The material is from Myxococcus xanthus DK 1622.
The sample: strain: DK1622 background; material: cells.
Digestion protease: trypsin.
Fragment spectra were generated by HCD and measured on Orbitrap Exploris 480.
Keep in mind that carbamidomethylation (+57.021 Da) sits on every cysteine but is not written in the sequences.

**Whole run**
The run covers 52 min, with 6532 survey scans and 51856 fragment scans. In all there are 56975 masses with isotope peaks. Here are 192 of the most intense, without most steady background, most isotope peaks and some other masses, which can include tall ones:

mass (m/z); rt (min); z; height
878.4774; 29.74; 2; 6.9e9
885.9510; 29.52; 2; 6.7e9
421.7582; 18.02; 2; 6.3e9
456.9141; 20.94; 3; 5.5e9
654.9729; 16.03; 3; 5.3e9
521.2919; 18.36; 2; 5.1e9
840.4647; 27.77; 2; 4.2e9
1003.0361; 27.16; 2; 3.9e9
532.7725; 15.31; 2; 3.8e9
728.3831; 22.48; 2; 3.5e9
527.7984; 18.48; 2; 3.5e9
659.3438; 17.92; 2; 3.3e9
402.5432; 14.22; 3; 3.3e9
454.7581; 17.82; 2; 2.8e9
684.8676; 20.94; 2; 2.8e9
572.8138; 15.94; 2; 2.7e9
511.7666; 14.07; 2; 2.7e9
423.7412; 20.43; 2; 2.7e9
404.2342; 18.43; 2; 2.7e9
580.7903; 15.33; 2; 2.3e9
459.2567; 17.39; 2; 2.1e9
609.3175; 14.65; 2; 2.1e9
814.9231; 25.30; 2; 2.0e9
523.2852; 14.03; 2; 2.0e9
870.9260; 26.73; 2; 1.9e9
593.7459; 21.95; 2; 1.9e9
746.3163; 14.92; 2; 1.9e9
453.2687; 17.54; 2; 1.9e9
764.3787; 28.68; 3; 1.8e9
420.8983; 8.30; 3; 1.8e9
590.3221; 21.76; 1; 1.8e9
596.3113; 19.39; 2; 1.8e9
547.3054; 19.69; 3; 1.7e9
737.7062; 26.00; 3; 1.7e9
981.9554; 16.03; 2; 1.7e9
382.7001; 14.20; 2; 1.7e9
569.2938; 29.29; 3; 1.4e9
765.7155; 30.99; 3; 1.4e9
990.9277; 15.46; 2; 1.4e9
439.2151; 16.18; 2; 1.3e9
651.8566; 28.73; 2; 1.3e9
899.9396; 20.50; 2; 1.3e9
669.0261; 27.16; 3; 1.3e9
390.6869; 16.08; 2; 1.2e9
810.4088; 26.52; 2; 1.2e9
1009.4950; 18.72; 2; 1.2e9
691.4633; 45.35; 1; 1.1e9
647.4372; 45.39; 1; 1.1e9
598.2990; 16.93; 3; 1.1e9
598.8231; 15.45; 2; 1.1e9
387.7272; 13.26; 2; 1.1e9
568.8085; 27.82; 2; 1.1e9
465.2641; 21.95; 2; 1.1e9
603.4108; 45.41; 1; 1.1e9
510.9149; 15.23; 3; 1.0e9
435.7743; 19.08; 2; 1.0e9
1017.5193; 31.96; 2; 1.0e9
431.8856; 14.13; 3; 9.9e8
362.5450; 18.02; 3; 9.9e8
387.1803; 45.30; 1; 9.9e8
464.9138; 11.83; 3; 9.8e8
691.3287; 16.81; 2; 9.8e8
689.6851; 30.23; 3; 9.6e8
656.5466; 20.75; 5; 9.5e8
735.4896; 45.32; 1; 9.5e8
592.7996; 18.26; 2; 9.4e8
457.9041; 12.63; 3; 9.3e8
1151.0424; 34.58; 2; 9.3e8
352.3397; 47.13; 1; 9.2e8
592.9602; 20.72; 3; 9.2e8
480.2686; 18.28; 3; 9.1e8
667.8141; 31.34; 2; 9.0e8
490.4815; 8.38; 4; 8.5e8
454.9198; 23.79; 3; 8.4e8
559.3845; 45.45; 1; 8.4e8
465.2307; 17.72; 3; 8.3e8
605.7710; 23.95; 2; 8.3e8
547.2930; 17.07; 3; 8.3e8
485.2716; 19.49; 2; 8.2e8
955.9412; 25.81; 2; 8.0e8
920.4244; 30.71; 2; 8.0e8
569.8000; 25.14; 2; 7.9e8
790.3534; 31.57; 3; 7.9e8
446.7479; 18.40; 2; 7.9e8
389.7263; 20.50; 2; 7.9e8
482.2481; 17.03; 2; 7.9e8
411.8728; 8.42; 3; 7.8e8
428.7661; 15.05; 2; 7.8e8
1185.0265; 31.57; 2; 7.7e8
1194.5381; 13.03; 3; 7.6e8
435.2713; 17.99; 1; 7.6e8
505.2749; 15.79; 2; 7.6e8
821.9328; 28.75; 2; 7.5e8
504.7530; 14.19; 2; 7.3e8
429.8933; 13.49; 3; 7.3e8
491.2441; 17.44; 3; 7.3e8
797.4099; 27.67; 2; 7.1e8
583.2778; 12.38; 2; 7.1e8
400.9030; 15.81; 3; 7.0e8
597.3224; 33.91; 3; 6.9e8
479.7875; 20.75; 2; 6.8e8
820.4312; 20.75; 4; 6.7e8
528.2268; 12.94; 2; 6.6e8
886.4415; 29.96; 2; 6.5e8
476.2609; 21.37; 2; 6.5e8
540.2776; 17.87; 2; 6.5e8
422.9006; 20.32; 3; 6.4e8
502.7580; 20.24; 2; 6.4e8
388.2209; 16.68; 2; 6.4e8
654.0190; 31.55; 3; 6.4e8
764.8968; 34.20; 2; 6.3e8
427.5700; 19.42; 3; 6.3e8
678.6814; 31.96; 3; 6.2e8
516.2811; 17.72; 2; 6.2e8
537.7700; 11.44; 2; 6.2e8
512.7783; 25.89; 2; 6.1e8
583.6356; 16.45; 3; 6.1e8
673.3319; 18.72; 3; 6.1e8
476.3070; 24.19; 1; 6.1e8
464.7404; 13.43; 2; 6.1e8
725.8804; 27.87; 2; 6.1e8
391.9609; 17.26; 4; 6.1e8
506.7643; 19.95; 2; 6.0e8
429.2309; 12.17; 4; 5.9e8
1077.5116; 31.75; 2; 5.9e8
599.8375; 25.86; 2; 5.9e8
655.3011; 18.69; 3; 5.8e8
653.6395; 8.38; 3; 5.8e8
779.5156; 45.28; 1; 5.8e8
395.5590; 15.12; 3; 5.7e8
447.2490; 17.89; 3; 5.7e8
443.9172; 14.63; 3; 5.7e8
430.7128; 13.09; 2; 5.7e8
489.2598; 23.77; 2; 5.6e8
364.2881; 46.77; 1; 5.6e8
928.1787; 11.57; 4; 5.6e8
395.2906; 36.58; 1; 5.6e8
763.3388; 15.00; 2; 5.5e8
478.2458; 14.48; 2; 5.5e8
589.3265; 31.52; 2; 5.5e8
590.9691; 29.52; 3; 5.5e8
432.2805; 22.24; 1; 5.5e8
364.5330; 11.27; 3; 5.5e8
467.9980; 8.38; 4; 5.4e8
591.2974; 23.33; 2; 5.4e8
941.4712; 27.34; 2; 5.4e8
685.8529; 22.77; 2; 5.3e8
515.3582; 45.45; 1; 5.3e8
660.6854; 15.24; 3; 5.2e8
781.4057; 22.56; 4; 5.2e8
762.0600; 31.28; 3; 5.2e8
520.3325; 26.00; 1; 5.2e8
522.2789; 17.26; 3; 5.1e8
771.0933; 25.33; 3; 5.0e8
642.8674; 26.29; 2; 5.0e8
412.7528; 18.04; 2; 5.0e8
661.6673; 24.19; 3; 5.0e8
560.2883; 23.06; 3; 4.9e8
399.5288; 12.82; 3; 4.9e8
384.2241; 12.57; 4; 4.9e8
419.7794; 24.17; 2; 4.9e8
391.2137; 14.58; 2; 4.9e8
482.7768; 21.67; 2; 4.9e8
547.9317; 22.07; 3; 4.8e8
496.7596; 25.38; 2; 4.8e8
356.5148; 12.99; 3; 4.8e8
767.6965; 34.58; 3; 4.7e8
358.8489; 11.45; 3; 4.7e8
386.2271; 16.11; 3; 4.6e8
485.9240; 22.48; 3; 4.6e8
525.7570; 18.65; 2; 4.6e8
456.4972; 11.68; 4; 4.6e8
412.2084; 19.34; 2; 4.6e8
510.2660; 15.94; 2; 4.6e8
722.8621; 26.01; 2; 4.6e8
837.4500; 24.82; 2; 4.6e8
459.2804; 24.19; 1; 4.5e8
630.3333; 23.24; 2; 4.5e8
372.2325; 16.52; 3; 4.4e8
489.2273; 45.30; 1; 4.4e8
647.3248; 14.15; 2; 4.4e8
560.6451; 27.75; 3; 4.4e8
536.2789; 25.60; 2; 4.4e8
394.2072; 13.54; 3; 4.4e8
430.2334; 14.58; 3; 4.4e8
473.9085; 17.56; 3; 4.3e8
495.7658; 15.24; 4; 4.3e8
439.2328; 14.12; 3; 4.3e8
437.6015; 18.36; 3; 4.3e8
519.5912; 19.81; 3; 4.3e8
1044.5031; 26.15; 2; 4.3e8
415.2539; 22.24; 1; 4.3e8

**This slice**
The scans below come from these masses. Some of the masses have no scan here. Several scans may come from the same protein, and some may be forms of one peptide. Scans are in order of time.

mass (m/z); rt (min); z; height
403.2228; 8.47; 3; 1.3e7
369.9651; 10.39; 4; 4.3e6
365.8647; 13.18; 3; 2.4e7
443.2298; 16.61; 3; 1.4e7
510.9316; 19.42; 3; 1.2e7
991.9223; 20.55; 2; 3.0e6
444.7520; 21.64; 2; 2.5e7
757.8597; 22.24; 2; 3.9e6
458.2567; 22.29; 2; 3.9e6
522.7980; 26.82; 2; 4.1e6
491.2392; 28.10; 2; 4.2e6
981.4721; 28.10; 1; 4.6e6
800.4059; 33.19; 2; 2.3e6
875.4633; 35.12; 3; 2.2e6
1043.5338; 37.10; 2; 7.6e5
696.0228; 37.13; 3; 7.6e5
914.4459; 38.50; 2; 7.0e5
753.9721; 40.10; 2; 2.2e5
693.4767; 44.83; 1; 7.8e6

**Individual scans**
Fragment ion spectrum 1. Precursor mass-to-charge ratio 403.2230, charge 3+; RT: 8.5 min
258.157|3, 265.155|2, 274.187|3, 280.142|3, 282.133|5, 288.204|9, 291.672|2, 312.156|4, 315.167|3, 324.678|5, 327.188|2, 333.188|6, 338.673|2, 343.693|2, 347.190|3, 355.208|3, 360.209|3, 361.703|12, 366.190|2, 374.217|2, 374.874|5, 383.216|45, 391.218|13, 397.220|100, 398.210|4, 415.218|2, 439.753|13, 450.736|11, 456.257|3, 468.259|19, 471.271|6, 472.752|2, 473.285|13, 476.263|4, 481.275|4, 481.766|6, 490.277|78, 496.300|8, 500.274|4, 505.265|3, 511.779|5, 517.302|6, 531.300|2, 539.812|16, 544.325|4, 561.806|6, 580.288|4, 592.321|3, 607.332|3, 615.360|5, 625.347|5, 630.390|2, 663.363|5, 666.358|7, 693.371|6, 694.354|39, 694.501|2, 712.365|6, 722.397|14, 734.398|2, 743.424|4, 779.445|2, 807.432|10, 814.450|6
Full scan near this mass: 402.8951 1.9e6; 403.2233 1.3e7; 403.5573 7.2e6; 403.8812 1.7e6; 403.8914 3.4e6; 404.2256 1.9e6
Peak identities: {"y3 +HAR": 383.22, "y4 +I": 496.30, "y5 +E": 625.35, "y6 +P": 722.40, "y6++": 361.70, "y7++ +R": 439.75, "y8++ +T": 490.28, "y8+++": 327.19, "y9++ +V": 539.81, "y9+++": 360.21, "b6": 712.37, "y3-NH3": 366.19, "y5-H2O": 607.33, "y8-H2O++": 481.28, "y9-NH3++": 531.30, "b3-H2O": 312.16, "b4-H2O": 468.26, "b6-H2O": 694.35, "b7-H2O": 807.43, "b8-H2O++": 472.75, "precursor-H2O+++": 397.22, "int(TR)": 258.16, "int(TRP)": 355.21}
Potential peptides:
  EVTRPEIHAR (prob. 0.99)
Source protein: Kinase, pfkB family (MXAN_3720, Q1D617)

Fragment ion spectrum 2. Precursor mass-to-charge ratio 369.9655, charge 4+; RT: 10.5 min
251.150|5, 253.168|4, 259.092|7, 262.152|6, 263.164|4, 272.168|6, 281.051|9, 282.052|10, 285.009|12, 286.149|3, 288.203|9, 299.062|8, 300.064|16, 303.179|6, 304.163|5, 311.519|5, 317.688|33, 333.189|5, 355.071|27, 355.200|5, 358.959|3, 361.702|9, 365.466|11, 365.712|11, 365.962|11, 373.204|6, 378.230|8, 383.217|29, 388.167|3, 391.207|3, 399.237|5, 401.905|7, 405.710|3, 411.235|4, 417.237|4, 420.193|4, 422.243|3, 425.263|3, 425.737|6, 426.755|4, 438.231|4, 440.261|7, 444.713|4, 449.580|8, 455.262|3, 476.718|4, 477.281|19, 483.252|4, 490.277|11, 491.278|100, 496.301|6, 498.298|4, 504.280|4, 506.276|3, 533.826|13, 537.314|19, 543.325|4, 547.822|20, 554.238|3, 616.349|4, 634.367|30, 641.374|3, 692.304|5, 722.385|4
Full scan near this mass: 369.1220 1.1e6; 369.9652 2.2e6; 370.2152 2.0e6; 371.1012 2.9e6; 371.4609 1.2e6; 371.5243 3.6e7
Compared with scan 1, the neutral mass is about 269.19 Da heavier. The peaks in common include that scan's y3, y4, y6, y6++ and y8++.
Peak identities: {"y3 +HAR": 383.22, "y4 +I": 496.30, "y6 +PE": 722.39, "y6++": 361.70, "y8++ +TR": 490.28, "y11+++ +REV": 455.26, "b3 +LRE": 399.24, "b4 +V": 498.30, "b6++ +TR": 378.23, "b7++ +P": 426.76, "b8++ +E": 491.28, "b9++ +I": 547.82, "b10++ +H": 616.35, "b10+++": 411.24, "b2-NH3": 253.17, "precursor-H2O++++": 365.47, "precursor-NH3++++": 365.71, "precursor-NH3++++ iso1": 365.96}
Potential peptides:
  LREVTRPEIHAR (prob. 0.99)
Source protein: Kinase, pfkB family (MXAN_3720, Q1D617)

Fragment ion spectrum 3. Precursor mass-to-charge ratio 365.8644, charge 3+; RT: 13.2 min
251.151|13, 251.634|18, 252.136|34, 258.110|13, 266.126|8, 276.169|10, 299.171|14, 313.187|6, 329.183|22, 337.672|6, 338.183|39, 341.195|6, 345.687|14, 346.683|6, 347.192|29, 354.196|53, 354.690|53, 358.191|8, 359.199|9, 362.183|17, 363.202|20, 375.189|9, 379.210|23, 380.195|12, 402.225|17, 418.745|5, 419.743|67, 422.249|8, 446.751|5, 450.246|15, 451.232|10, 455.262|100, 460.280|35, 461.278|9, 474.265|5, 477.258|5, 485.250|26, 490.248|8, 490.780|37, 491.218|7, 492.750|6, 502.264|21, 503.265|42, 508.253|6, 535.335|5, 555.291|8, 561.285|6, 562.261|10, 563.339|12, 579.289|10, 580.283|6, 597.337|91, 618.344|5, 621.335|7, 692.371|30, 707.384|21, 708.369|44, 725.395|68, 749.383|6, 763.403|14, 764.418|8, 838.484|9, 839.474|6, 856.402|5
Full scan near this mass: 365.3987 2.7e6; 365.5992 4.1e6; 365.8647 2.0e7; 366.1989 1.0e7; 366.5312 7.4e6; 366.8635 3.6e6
Peak identities: no ion series assigned
Potential peptides: not identified

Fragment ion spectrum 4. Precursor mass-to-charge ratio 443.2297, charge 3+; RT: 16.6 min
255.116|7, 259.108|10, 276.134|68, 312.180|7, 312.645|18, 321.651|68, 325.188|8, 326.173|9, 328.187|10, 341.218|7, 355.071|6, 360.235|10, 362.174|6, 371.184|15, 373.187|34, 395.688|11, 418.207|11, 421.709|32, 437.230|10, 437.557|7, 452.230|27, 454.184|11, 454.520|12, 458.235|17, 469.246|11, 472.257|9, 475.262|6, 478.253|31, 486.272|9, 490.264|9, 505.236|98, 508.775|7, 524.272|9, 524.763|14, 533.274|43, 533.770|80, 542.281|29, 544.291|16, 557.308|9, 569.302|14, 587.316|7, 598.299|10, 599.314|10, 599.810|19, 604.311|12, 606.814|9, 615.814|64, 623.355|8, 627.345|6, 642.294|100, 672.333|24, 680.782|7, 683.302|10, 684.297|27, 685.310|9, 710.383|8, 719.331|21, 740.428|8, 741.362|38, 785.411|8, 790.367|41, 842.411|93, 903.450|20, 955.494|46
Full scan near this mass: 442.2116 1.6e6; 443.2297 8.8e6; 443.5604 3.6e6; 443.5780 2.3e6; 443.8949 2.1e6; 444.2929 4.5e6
Peak identities: {"y3 +QDR": 418.21, "y4 +S": 505.24, "y5 +H": 642.29, "y5++": 321.65, "y6 +V": 741.36, "y6++": 371.18, "y7 +T": 842.41, "y7++": 421.71, "y8 +I": 955.49, "y8++": 478.25, "y9++ +Q": 542.28, "y10++ +F": 615.81, "b3 +PFQ": 373.19, "b4 +I": 486.27, "b5 +T": 587.32, "y5-H2O++": 312.65, "y9-H2O++": 533.27, "y9-NH3++": 533.77, "y10-H2O++": 606.81, "b4-NH3": 469.25, "b5-H2O": 569.30, "precursor-H2O+++": 437.23, "precursor-NH3+++": 437.56, "int(FQ)": 276.13, "int(FQIT)": 490.26}
Potential peptides:
  PFQITVHSQDR (prob. 0.99)
Source protein: STAS/SEC14 domain-containing protein (MXAN_6351, Q1CYP8)
Probably co-isolated: LQALLADEDGRK, 3+, precursor 443.58. Ions: y3 360.24, y4 475.26, y6 719.33, y7 790.37, y8 903.45

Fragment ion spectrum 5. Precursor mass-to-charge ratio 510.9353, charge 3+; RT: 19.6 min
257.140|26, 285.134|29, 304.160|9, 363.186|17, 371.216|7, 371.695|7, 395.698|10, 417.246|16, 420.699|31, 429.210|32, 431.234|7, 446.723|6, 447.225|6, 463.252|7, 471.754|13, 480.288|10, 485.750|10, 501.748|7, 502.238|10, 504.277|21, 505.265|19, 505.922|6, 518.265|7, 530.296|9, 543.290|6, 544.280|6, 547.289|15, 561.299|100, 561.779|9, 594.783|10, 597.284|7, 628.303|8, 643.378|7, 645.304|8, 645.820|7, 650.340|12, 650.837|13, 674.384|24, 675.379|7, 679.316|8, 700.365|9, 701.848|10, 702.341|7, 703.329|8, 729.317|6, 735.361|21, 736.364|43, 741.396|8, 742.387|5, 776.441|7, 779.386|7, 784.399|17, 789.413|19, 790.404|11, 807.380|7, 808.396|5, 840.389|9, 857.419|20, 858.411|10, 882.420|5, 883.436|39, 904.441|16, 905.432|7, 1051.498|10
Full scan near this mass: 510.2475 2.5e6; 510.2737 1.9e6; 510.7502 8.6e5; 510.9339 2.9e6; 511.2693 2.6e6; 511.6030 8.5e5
Peak identities: {"y2 +ER": 304.16, "y3 +L": 417.25, "y4 +S": 504.28, "y5 +G": 561.30, "y6 +L": 674.38, "y7 +D": 789.41, "y8 +D": 904.44, "y9 +F": 1051.50, "y10++ +H": 594.78, "y11++ +T": 645.30, "y12++ +L": 701.85, "b4": 480.29, "b6 +FD": 742.39, "b6++": 371.70, "b7 +D": 857.42, "b7++": 429.21, "b8++ +L": 485.75, "y5-H2O": 543.29, "y5-NH3": 544.28, "b6-NH3++": 363.19, "b7-NH3": 840.39, "b7-NH3++": 420.70, "precursor-NH3+++": 505.27, "int(HF-CO)": 257.14, "int(HF)": 285.13}
Potential peptides:
  KLTHFDDLGSLER (prob. 0.99)
Source protein: Kinase, pfkB family (MXAN_3720, Q1D617)

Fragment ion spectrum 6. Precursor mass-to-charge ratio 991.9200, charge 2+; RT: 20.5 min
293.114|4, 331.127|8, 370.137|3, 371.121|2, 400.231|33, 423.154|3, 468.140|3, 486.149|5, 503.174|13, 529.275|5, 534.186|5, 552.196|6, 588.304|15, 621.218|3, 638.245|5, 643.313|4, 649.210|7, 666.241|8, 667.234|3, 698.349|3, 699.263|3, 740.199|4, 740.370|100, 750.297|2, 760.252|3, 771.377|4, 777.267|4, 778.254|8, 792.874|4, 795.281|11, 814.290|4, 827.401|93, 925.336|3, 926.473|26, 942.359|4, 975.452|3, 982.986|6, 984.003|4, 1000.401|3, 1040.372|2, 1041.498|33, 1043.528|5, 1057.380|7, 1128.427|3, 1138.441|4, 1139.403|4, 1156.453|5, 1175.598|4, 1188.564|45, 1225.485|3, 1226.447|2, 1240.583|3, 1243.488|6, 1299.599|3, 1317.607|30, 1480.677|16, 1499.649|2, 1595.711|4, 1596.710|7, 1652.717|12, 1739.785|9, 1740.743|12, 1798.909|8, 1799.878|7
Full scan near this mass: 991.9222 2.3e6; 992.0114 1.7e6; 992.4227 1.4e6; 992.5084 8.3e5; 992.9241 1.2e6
Peak identities: {"y3 +PQR": 400.23, "y4 +E": 529.28, "y6 +GG": 643.31, "y7 +P": 740.37, "y8 +S": 827.40, "y9 +V": 926.47, "y10 +D": 1041.50, "y11 +F": 1188.56, "y12 +E": 1317.61, "y13 +Y": 1480.68, "y14 +D": 1595.71, "y15 +G": 1652.72, "y16 +S": 1739.79, "b3 +NES": 331.13, "b5 +GD": 503.17, "b6 +Y": 666.24, "b7 +E": 795.28, "b8 +F": 942.36, "b9 +D": 1057.38, "b10 +V": 1156.45, "b11 +S": 1243.49, "y12-H2O": 1299.60, "b4-H2O": 370.14, "b4-NH3": 371.12, "b5-NH3": 486.15, "b6-NH3": 649.21, "b7-H2O": 777.27, "b7-NH3": 778.25, "b8-NH3": 925.34, "b10-H2O": 1138.44, "b10-NH3": 1139.40, "b11-H2O": 1225.49, "b11-NH3": 1226.45, "a6": 638.25, "int(YE)": 293.11, "int(SGDY)": 423.15, "y14 iso1": 1596.71}
Potential peptides:
  NESGDYEFDVSPGGEPQR (prob. 0.99)
Source protein: Membrane protein (MXAN_5864, Q1D022)

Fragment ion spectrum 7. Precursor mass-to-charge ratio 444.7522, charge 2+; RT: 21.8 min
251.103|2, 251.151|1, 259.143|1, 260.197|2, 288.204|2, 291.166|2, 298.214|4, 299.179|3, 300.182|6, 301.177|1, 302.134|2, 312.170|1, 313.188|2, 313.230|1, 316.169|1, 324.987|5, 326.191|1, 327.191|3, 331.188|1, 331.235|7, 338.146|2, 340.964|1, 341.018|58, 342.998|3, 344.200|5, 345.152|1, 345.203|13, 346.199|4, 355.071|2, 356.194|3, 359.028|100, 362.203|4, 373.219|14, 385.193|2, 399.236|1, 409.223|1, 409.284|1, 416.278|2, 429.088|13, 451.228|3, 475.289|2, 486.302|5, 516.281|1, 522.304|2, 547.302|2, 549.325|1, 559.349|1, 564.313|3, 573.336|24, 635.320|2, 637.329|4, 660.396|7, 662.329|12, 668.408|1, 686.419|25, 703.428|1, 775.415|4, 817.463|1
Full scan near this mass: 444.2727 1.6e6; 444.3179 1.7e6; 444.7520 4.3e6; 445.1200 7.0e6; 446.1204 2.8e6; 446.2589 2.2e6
Peak identities: {"y3 +PTR": 373.22, "y4 +I": 486.30, "y5 +S": 573.34, "y6 +L": 686.42, "y7 +M": 817.46, "b3 +AML": 316.17, "b5 +SI": 516.28, "y2-NH3": 259.14, "y3-NH3": 356.19, "y6-H2O": 668.41, "b4-H2O": 385.19}
Potential peptides:
  AMLSIPTR (prob. 0.99)
Source protein: STAS/SEC14 domain-containing protein (MXAN_6351, Q1CYP8)

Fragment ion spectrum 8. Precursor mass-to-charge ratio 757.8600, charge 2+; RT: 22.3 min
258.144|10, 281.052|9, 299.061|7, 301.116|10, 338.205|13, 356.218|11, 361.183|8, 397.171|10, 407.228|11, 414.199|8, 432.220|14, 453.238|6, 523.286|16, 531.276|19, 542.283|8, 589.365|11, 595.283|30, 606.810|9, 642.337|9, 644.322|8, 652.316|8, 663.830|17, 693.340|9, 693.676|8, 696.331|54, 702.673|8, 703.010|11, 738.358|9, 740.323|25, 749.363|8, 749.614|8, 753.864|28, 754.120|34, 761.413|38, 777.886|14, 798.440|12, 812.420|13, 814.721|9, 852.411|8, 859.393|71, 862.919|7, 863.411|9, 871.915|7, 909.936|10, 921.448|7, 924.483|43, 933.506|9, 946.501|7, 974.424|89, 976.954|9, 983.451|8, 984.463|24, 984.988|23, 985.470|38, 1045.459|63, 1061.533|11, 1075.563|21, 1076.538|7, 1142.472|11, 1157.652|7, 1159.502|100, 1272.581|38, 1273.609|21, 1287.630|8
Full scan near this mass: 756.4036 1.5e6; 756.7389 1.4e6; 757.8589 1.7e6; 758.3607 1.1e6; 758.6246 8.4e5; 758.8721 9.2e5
Peak identities: {"y3 +DAR": 361.18, "y4 +A": 432.22, "y5 +Y": 595.28, "y6 +T": 696.33, "y7 +Y": 859.39, "y8 +D": 974.42, "y9 +A": 1045.46, "y10 +N": 1159.50, "y11 +L": 1272.58, "y12++ +L": 693.34, "b3 +ELL": 356.22, "y10-NH3": 1142.47, "b3-H2O": 338.21, "b4-NH3": 453.24, "b5-H2O": 523.29, "int(NAD)": 301.12, "int(LNAD)": 414.20}
Potential peptides:
  ELLNADYTYADAR (prob. 0.99)
Source protein: Uncharacterized protein (MXAN_5488, Q1D142)
Probably co-isolated: LREAGLSAYNHNLDTSPEHYGDIISTR, 4+, precursor 758.12. Ions: y5 589.37, y7 761.41, y8 924.48, y9 1061.53, y11 1287.63

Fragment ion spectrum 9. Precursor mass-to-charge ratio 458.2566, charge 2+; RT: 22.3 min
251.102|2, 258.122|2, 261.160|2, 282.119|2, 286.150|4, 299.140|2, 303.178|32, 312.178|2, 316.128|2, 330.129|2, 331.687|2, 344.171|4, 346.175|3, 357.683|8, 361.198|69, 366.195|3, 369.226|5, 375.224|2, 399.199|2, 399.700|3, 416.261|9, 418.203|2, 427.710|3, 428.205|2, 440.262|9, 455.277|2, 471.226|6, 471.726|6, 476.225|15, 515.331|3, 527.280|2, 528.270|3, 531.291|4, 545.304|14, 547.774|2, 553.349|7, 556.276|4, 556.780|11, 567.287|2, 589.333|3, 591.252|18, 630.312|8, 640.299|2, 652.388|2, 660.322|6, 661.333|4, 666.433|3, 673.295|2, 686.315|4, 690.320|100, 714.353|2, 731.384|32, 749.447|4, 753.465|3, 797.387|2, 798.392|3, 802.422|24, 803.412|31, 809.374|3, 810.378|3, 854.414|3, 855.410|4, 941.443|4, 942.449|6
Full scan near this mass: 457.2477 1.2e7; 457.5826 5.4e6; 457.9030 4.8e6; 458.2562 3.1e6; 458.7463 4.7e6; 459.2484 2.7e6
Peak identities: {"y2 +QR": 303.18, "y3 +L": 416.26, "y4 +E": 545.30, "y5 +W": 731.38, "y5++": 366.20, "y6 +A": 802.42, "y2-NH3": 286.15, "y5-NH3": 714.35, "y5-NH3++": 357.68}
Potential peptides:
  IAWELQR (prob. 0.90)
Source protein: Membrane protein (MXAN_5864, Q1D022)
Probably co-isolated: IFGLSGHELDQR, 3+, precursor 457.90. Ions: b2 261.16, y3 418.20, y4 531.29, y6 797.39, y7 854.41, y8 941.44

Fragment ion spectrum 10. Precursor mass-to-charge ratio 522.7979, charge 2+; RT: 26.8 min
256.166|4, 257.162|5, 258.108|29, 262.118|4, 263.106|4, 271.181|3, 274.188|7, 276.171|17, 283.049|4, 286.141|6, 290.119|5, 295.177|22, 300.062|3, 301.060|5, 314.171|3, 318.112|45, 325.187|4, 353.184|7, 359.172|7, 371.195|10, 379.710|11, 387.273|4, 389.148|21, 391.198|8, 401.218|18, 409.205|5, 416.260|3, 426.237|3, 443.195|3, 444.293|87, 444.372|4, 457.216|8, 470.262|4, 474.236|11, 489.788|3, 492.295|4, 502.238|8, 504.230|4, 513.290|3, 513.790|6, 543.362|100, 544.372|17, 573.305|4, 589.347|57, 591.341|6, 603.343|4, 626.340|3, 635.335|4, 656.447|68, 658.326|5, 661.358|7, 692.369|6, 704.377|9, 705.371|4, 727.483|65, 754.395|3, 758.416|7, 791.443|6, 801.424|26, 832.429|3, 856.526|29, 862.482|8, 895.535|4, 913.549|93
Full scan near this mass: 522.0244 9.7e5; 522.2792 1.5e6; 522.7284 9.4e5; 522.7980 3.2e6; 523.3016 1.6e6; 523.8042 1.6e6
Peak identities: {"y2 +VR": 274.19, "y3 +L": 387.27, "y4 +G": 444.29, "y5 +V": 543.36, "y6 +L": 656.45, "y7 +A": 727.48, "y8 +E": 856.53, "y9 +G": 913.55, "b3 +MGE": 318.11, "b4 +A": 389.15, "b5 +L": 502.24, "b7 +VG": 658.33, "y2-NH3": 257.16, "y9-H2O": 895.54, "a3": 290.12, "a5": 474.24, "precursor-H2O++": 513.79, "int(GEA)": 258.11, "int(EAL)": 314.17, "int(GEAL)": 371.20}
Potential peptides:
  MGEALVGLVR (prob. 0.99)
Source protein: Uncharacterized protein (MXAN_5488, Q1D142)

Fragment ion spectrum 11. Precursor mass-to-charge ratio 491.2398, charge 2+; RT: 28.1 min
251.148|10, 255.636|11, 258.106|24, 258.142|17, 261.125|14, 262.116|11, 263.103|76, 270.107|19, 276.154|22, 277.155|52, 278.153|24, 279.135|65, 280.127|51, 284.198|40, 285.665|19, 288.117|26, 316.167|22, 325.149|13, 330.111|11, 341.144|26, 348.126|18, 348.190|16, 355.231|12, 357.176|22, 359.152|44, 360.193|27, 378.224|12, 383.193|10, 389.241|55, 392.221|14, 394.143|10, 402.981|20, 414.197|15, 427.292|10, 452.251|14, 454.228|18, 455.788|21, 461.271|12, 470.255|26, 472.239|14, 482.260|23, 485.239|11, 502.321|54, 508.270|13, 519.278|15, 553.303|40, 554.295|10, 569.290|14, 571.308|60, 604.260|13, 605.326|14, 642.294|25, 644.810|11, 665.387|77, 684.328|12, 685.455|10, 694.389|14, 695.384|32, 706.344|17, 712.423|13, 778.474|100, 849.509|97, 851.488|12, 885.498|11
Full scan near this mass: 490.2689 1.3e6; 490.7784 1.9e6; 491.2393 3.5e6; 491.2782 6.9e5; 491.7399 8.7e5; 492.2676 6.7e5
Peak identities: {"y2 +NF": 280.13, "b3 +LVA": 284.20, "b4 +A": 355.23, "b5 +D": 470.26, "b6 +T": 571.31, "y2-H2O": 262.12, "y2-NH3": 263.10, "y3-NH3": 394.14, "b5-H2O": 452.25, "b6-H2O": 553.30, "b7-H2O": 684.33, "int(AAD)": 258.11, "int(ADT-H2O)": 270.11, "int(ADT)": 288.12, "int(VAAD)": 357.18, "int(AADT)": 359.15}
Potential peptides:
  LVAADTMNF (prob. 0.99)
Source protein: Kinase, pfkB family (MXAN_3720, Q1D617)

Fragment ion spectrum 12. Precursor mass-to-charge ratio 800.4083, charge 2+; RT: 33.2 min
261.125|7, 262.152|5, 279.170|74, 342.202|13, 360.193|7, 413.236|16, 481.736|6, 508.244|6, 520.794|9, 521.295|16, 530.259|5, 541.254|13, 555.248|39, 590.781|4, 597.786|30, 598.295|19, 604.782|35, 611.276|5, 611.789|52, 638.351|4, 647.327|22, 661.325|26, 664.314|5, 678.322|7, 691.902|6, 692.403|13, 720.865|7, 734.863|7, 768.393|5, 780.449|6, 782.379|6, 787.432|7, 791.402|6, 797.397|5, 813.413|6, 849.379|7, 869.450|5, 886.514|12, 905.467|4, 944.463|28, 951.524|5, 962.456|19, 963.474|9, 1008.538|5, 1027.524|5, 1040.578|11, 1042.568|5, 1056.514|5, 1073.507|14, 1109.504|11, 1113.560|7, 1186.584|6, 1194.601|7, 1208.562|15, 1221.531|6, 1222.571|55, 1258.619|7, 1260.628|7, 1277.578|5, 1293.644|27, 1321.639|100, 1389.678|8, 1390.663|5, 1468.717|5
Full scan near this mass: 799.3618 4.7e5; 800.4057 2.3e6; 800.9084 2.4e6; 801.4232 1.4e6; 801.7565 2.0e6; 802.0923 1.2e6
Peak identities: {"y2 +FL": 279.17, "y5 +PYV": 638.35, "y10": 1260.63, "y11 +E": 1389.68, "b8": 962.46, "b8++": 481.74, "b9++ +P": 530.26, "b10 +Y": 1222.57, "b10++": 611.79, "b11 +V": 1321.64, "b11++": 661.33, "b12 +F": 1468.72, "b12++": 734.86, "b8-H2O": 944.46, "a11": 1293.64, "precursor-H2O++": 791.40, "int(PY)": 261.13, "int(PYV)": 360.19}
Potential peptides:
  LPESYRDTPYVFL (prob. 0.99)
Source protein: Kinase, pfkB family (MXAN_3720, Q1D617)

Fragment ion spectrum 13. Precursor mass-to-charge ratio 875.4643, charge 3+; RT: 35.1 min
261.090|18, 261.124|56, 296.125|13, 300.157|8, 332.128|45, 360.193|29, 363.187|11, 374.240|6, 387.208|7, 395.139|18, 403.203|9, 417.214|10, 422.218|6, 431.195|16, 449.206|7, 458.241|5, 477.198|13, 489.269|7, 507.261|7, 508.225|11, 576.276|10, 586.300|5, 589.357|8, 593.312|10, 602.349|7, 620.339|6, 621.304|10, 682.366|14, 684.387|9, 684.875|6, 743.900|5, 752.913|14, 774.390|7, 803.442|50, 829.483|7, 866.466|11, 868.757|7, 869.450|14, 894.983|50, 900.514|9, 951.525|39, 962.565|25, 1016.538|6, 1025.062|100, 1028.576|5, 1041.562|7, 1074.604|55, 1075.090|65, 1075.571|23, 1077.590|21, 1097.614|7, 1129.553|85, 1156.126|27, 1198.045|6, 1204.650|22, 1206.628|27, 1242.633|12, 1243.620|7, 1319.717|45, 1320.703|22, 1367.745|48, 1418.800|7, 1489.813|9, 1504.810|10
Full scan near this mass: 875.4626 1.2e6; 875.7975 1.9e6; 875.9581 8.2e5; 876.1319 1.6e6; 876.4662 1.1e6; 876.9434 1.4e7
Peak identities: {"y3 +QVK": 374.24, "y4 +D": 489.27, "y5 +L": 602.35, "y7 +QV": 829.48, "y8 +A": 900.51, "y9 +Q": 1028.58, "y12 +PEL": 1367.75, "y12++": 684.39, "y13 +H": 1504.81, "y13++": 752.91, "y15++ +NI": 866.47, "y16++ +G": 894.98, "y17++ +L": 951.53, "y18++ +F": 1025.06, "y19++ +V": 1074.60, "y20++ +Y": 1156.13, "y21++ +P": 1204.65, "y21+++": 803.44, "b4": 477.20, "y13-H2O++": 743.90, "y18-NH3++": 1016.54, "b3-H2O": 296.13, "a4": 449.21, "precursor-H2O+++": 869.45, "int(PYV)": 360.19, "int(PYVF)": 507.26}
Potential peptides:
  DTPYVFLGNIHPELQAQVLDQVK (prob. 0.99)
Source protein: Kinase, pfkB family (MXAN_3720, Q1D617)
Probably co-isolated: MEAVLEDPYILISEK, 2+, precursor 875.45. Ions: b2 261.09, b3 332.13, y3 363.19, b4 431.20, y5 589.36, y9 1077.59, y10 1206.63, y11 1319.72, y13 1489.81

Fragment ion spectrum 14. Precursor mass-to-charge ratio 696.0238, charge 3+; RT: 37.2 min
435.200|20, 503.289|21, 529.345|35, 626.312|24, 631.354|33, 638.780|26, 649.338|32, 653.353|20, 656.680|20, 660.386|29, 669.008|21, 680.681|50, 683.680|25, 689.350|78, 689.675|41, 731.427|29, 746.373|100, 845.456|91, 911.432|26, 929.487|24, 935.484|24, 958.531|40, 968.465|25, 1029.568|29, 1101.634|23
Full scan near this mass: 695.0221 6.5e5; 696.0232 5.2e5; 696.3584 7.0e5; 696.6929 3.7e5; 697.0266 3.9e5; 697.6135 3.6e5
Peak identities: {"y4": 503.29, "y5 +Q": 631.35, "y6 +D": 746.37, "y7 +V": 845.46, "y8 +L": 958.53, "y9 +A": 1029.57}
Potential peptides:
  AINDLAGEWSALVDQSQLR (prob. 0.90)
Source protein: STAS/SEC14 domain-containing protein (MXAN_6351, Q1CYP8)

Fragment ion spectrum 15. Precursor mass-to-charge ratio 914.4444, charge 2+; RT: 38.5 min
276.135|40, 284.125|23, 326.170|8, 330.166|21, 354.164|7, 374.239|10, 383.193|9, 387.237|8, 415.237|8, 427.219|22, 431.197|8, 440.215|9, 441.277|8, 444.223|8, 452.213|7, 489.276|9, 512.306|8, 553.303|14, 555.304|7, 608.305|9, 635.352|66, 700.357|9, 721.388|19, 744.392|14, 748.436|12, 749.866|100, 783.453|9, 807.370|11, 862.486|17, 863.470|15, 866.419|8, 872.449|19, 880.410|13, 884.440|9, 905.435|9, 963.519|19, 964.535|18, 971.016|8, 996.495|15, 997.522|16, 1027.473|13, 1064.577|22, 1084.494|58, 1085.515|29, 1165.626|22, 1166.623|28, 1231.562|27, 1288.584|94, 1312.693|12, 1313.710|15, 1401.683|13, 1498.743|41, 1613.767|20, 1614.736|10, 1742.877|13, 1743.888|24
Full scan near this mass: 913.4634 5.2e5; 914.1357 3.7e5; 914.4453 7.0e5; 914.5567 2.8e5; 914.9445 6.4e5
Peak identities: {"y4": 374.24, "y8": 880.41, "y9 +F": 1027.47, "y10 +G": 1084.49, "y11 +F": 1231.56, "y12 +G": 1288.58, "y13 +I": 1401.68, "y14 +P": 1498.74, "y14++": 749.87, "y15 +D": 1613.77, "y15++": 807.37, "b3 +TLD": 330.17, "b4 +P": 427.22, "b7 +IGF": 744.39, "precursor-H2O++": 905.44, "int(LDP)": 326.17, "int(DPIG)": 383.19, "int(PIGF)": 415.24}
Potential peptides:
  TLDPIGFGFEDFDGLGK (prob. 0.99)
Source protein: Uncharacterized protein (MXAN_5488, Q1D142)
Probably co-isolated: FQPAPADGVLPEGFFTTTNLPTYVR, 3+, precursor 913.47. Ions: b2 276.14, b4 444.22, y5 635.35, y6 748.44, y9 1064.58, y10 1165.63, y11 1312.69, y15 1742.88

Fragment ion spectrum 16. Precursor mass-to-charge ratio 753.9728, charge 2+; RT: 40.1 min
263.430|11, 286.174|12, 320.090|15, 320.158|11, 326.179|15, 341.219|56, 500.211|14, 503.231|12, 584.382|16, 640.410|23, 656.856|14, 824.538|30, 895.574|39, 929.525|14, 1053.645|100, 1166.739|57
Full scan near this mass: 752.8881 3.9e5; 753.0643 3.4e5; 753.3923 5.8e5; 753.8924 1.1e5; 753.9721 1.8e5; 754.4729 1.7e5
Peak identities: {"y6": 640.41, "y8 +AL": 824.54, "y9 +A": 895.57, "y11 +GT": 1053.65, "y12 +L": 1166.74, "b3 +NLL": 341.22}
Potential peptides:
  NLLLGTAALAPLLAR (prob. 0.90)
Source protein: Membrane protein (MXAN_5864, Q1D022)

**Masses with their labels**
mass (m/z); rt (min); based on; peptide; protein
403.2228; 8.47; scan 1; EVTRPEIHAR; Kinase, pfkB family (Q1D617)
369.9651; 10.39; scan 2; LREVTRPEIHAR; Kinase, pfkB family (Q1D617)
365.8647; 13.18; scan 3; unknown; -
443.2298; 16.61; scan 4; PFQITVHSQDR; STAS/SEC14 domain-containing protein (Q1CYP8)
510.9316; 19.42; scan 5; KLTHFDDLGSLER; Kinase, pfkB family (Q1D617)
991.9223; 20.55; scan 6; NESGDYEFDVSPGGEPQR; Membrane protein (Q1D022)
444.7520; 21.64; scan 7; AMLSIPTR; STAS/SEC14 domain-containing protein (Q1CYP8)
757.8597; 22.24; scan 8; ELLNADYTYADAR; Uncharacterized protein (Q1D142)
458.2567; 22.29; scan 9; IAWELQR; Membrane protein (Q1D022)
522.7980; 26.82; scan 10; MGEALVGLVR; Uncharacterized protein (Q1D142)
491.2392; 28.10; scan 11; LVAADTMNF; Kinase, pfkB family (Q1D617)
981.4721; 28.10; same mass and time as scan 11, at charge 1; LVAADTMNF; Kinase, pfkB family (Q1D617)
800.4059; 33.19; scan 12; LPESYRDTPYVFL; Kinase, pfkB family (Q1D617)
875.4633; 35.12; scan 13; DTPYVFLGNIHPELQAQVLDQVK; Kinase, pfkB family (Q1D617)
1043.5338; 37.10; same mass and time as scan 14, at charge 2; AINDLAGEWSALVDQSQLR; STAS/SEC14 domain-containing protein (Q1CYP8)
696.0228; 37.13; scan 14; AINDLAGEWSALVDQSQLR; STAS/SEC14 domain-containing protein (Q1CYP8)
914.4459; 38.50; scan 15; TLDPIGFGFEDFDGLGK; Uncharacterized protein (Q1D142)
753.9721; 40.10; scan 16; NLLLGTAALAPLLAR; Membrane protein (Q1D022)
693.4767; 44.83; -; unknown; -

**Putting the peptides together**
- Scans 1, 2, 5, 11, 12 and 13: 6 peptides of Kinase, pfkB family (MXAN_3720, Q1D617). These scans cover residues 108-136, 140-148, 279-290 and 296-308 of its 308 residues.
- Scans 4, 7 and 14: 3 peptides of STAS/SEC14 domain-containing protein (MXAN_6351, Q1CYP8). These scans cover residues 2-12, 37-55 and 100-107 of its 125 residues.
- Scans 6, 9 and 16: 3 peptides of Membrane protein (MXAN_5864, Q1D022). These scans cover residues 10-24, 56-62 and 201-218 of its 252 residues.
- Scans 8, 10 and 15: 3 peptides of Uncharacterized protein (MXAN_5488, Q1D142). These scans cover residues 336-348, 449-465 and 546-555 of its 568 residues.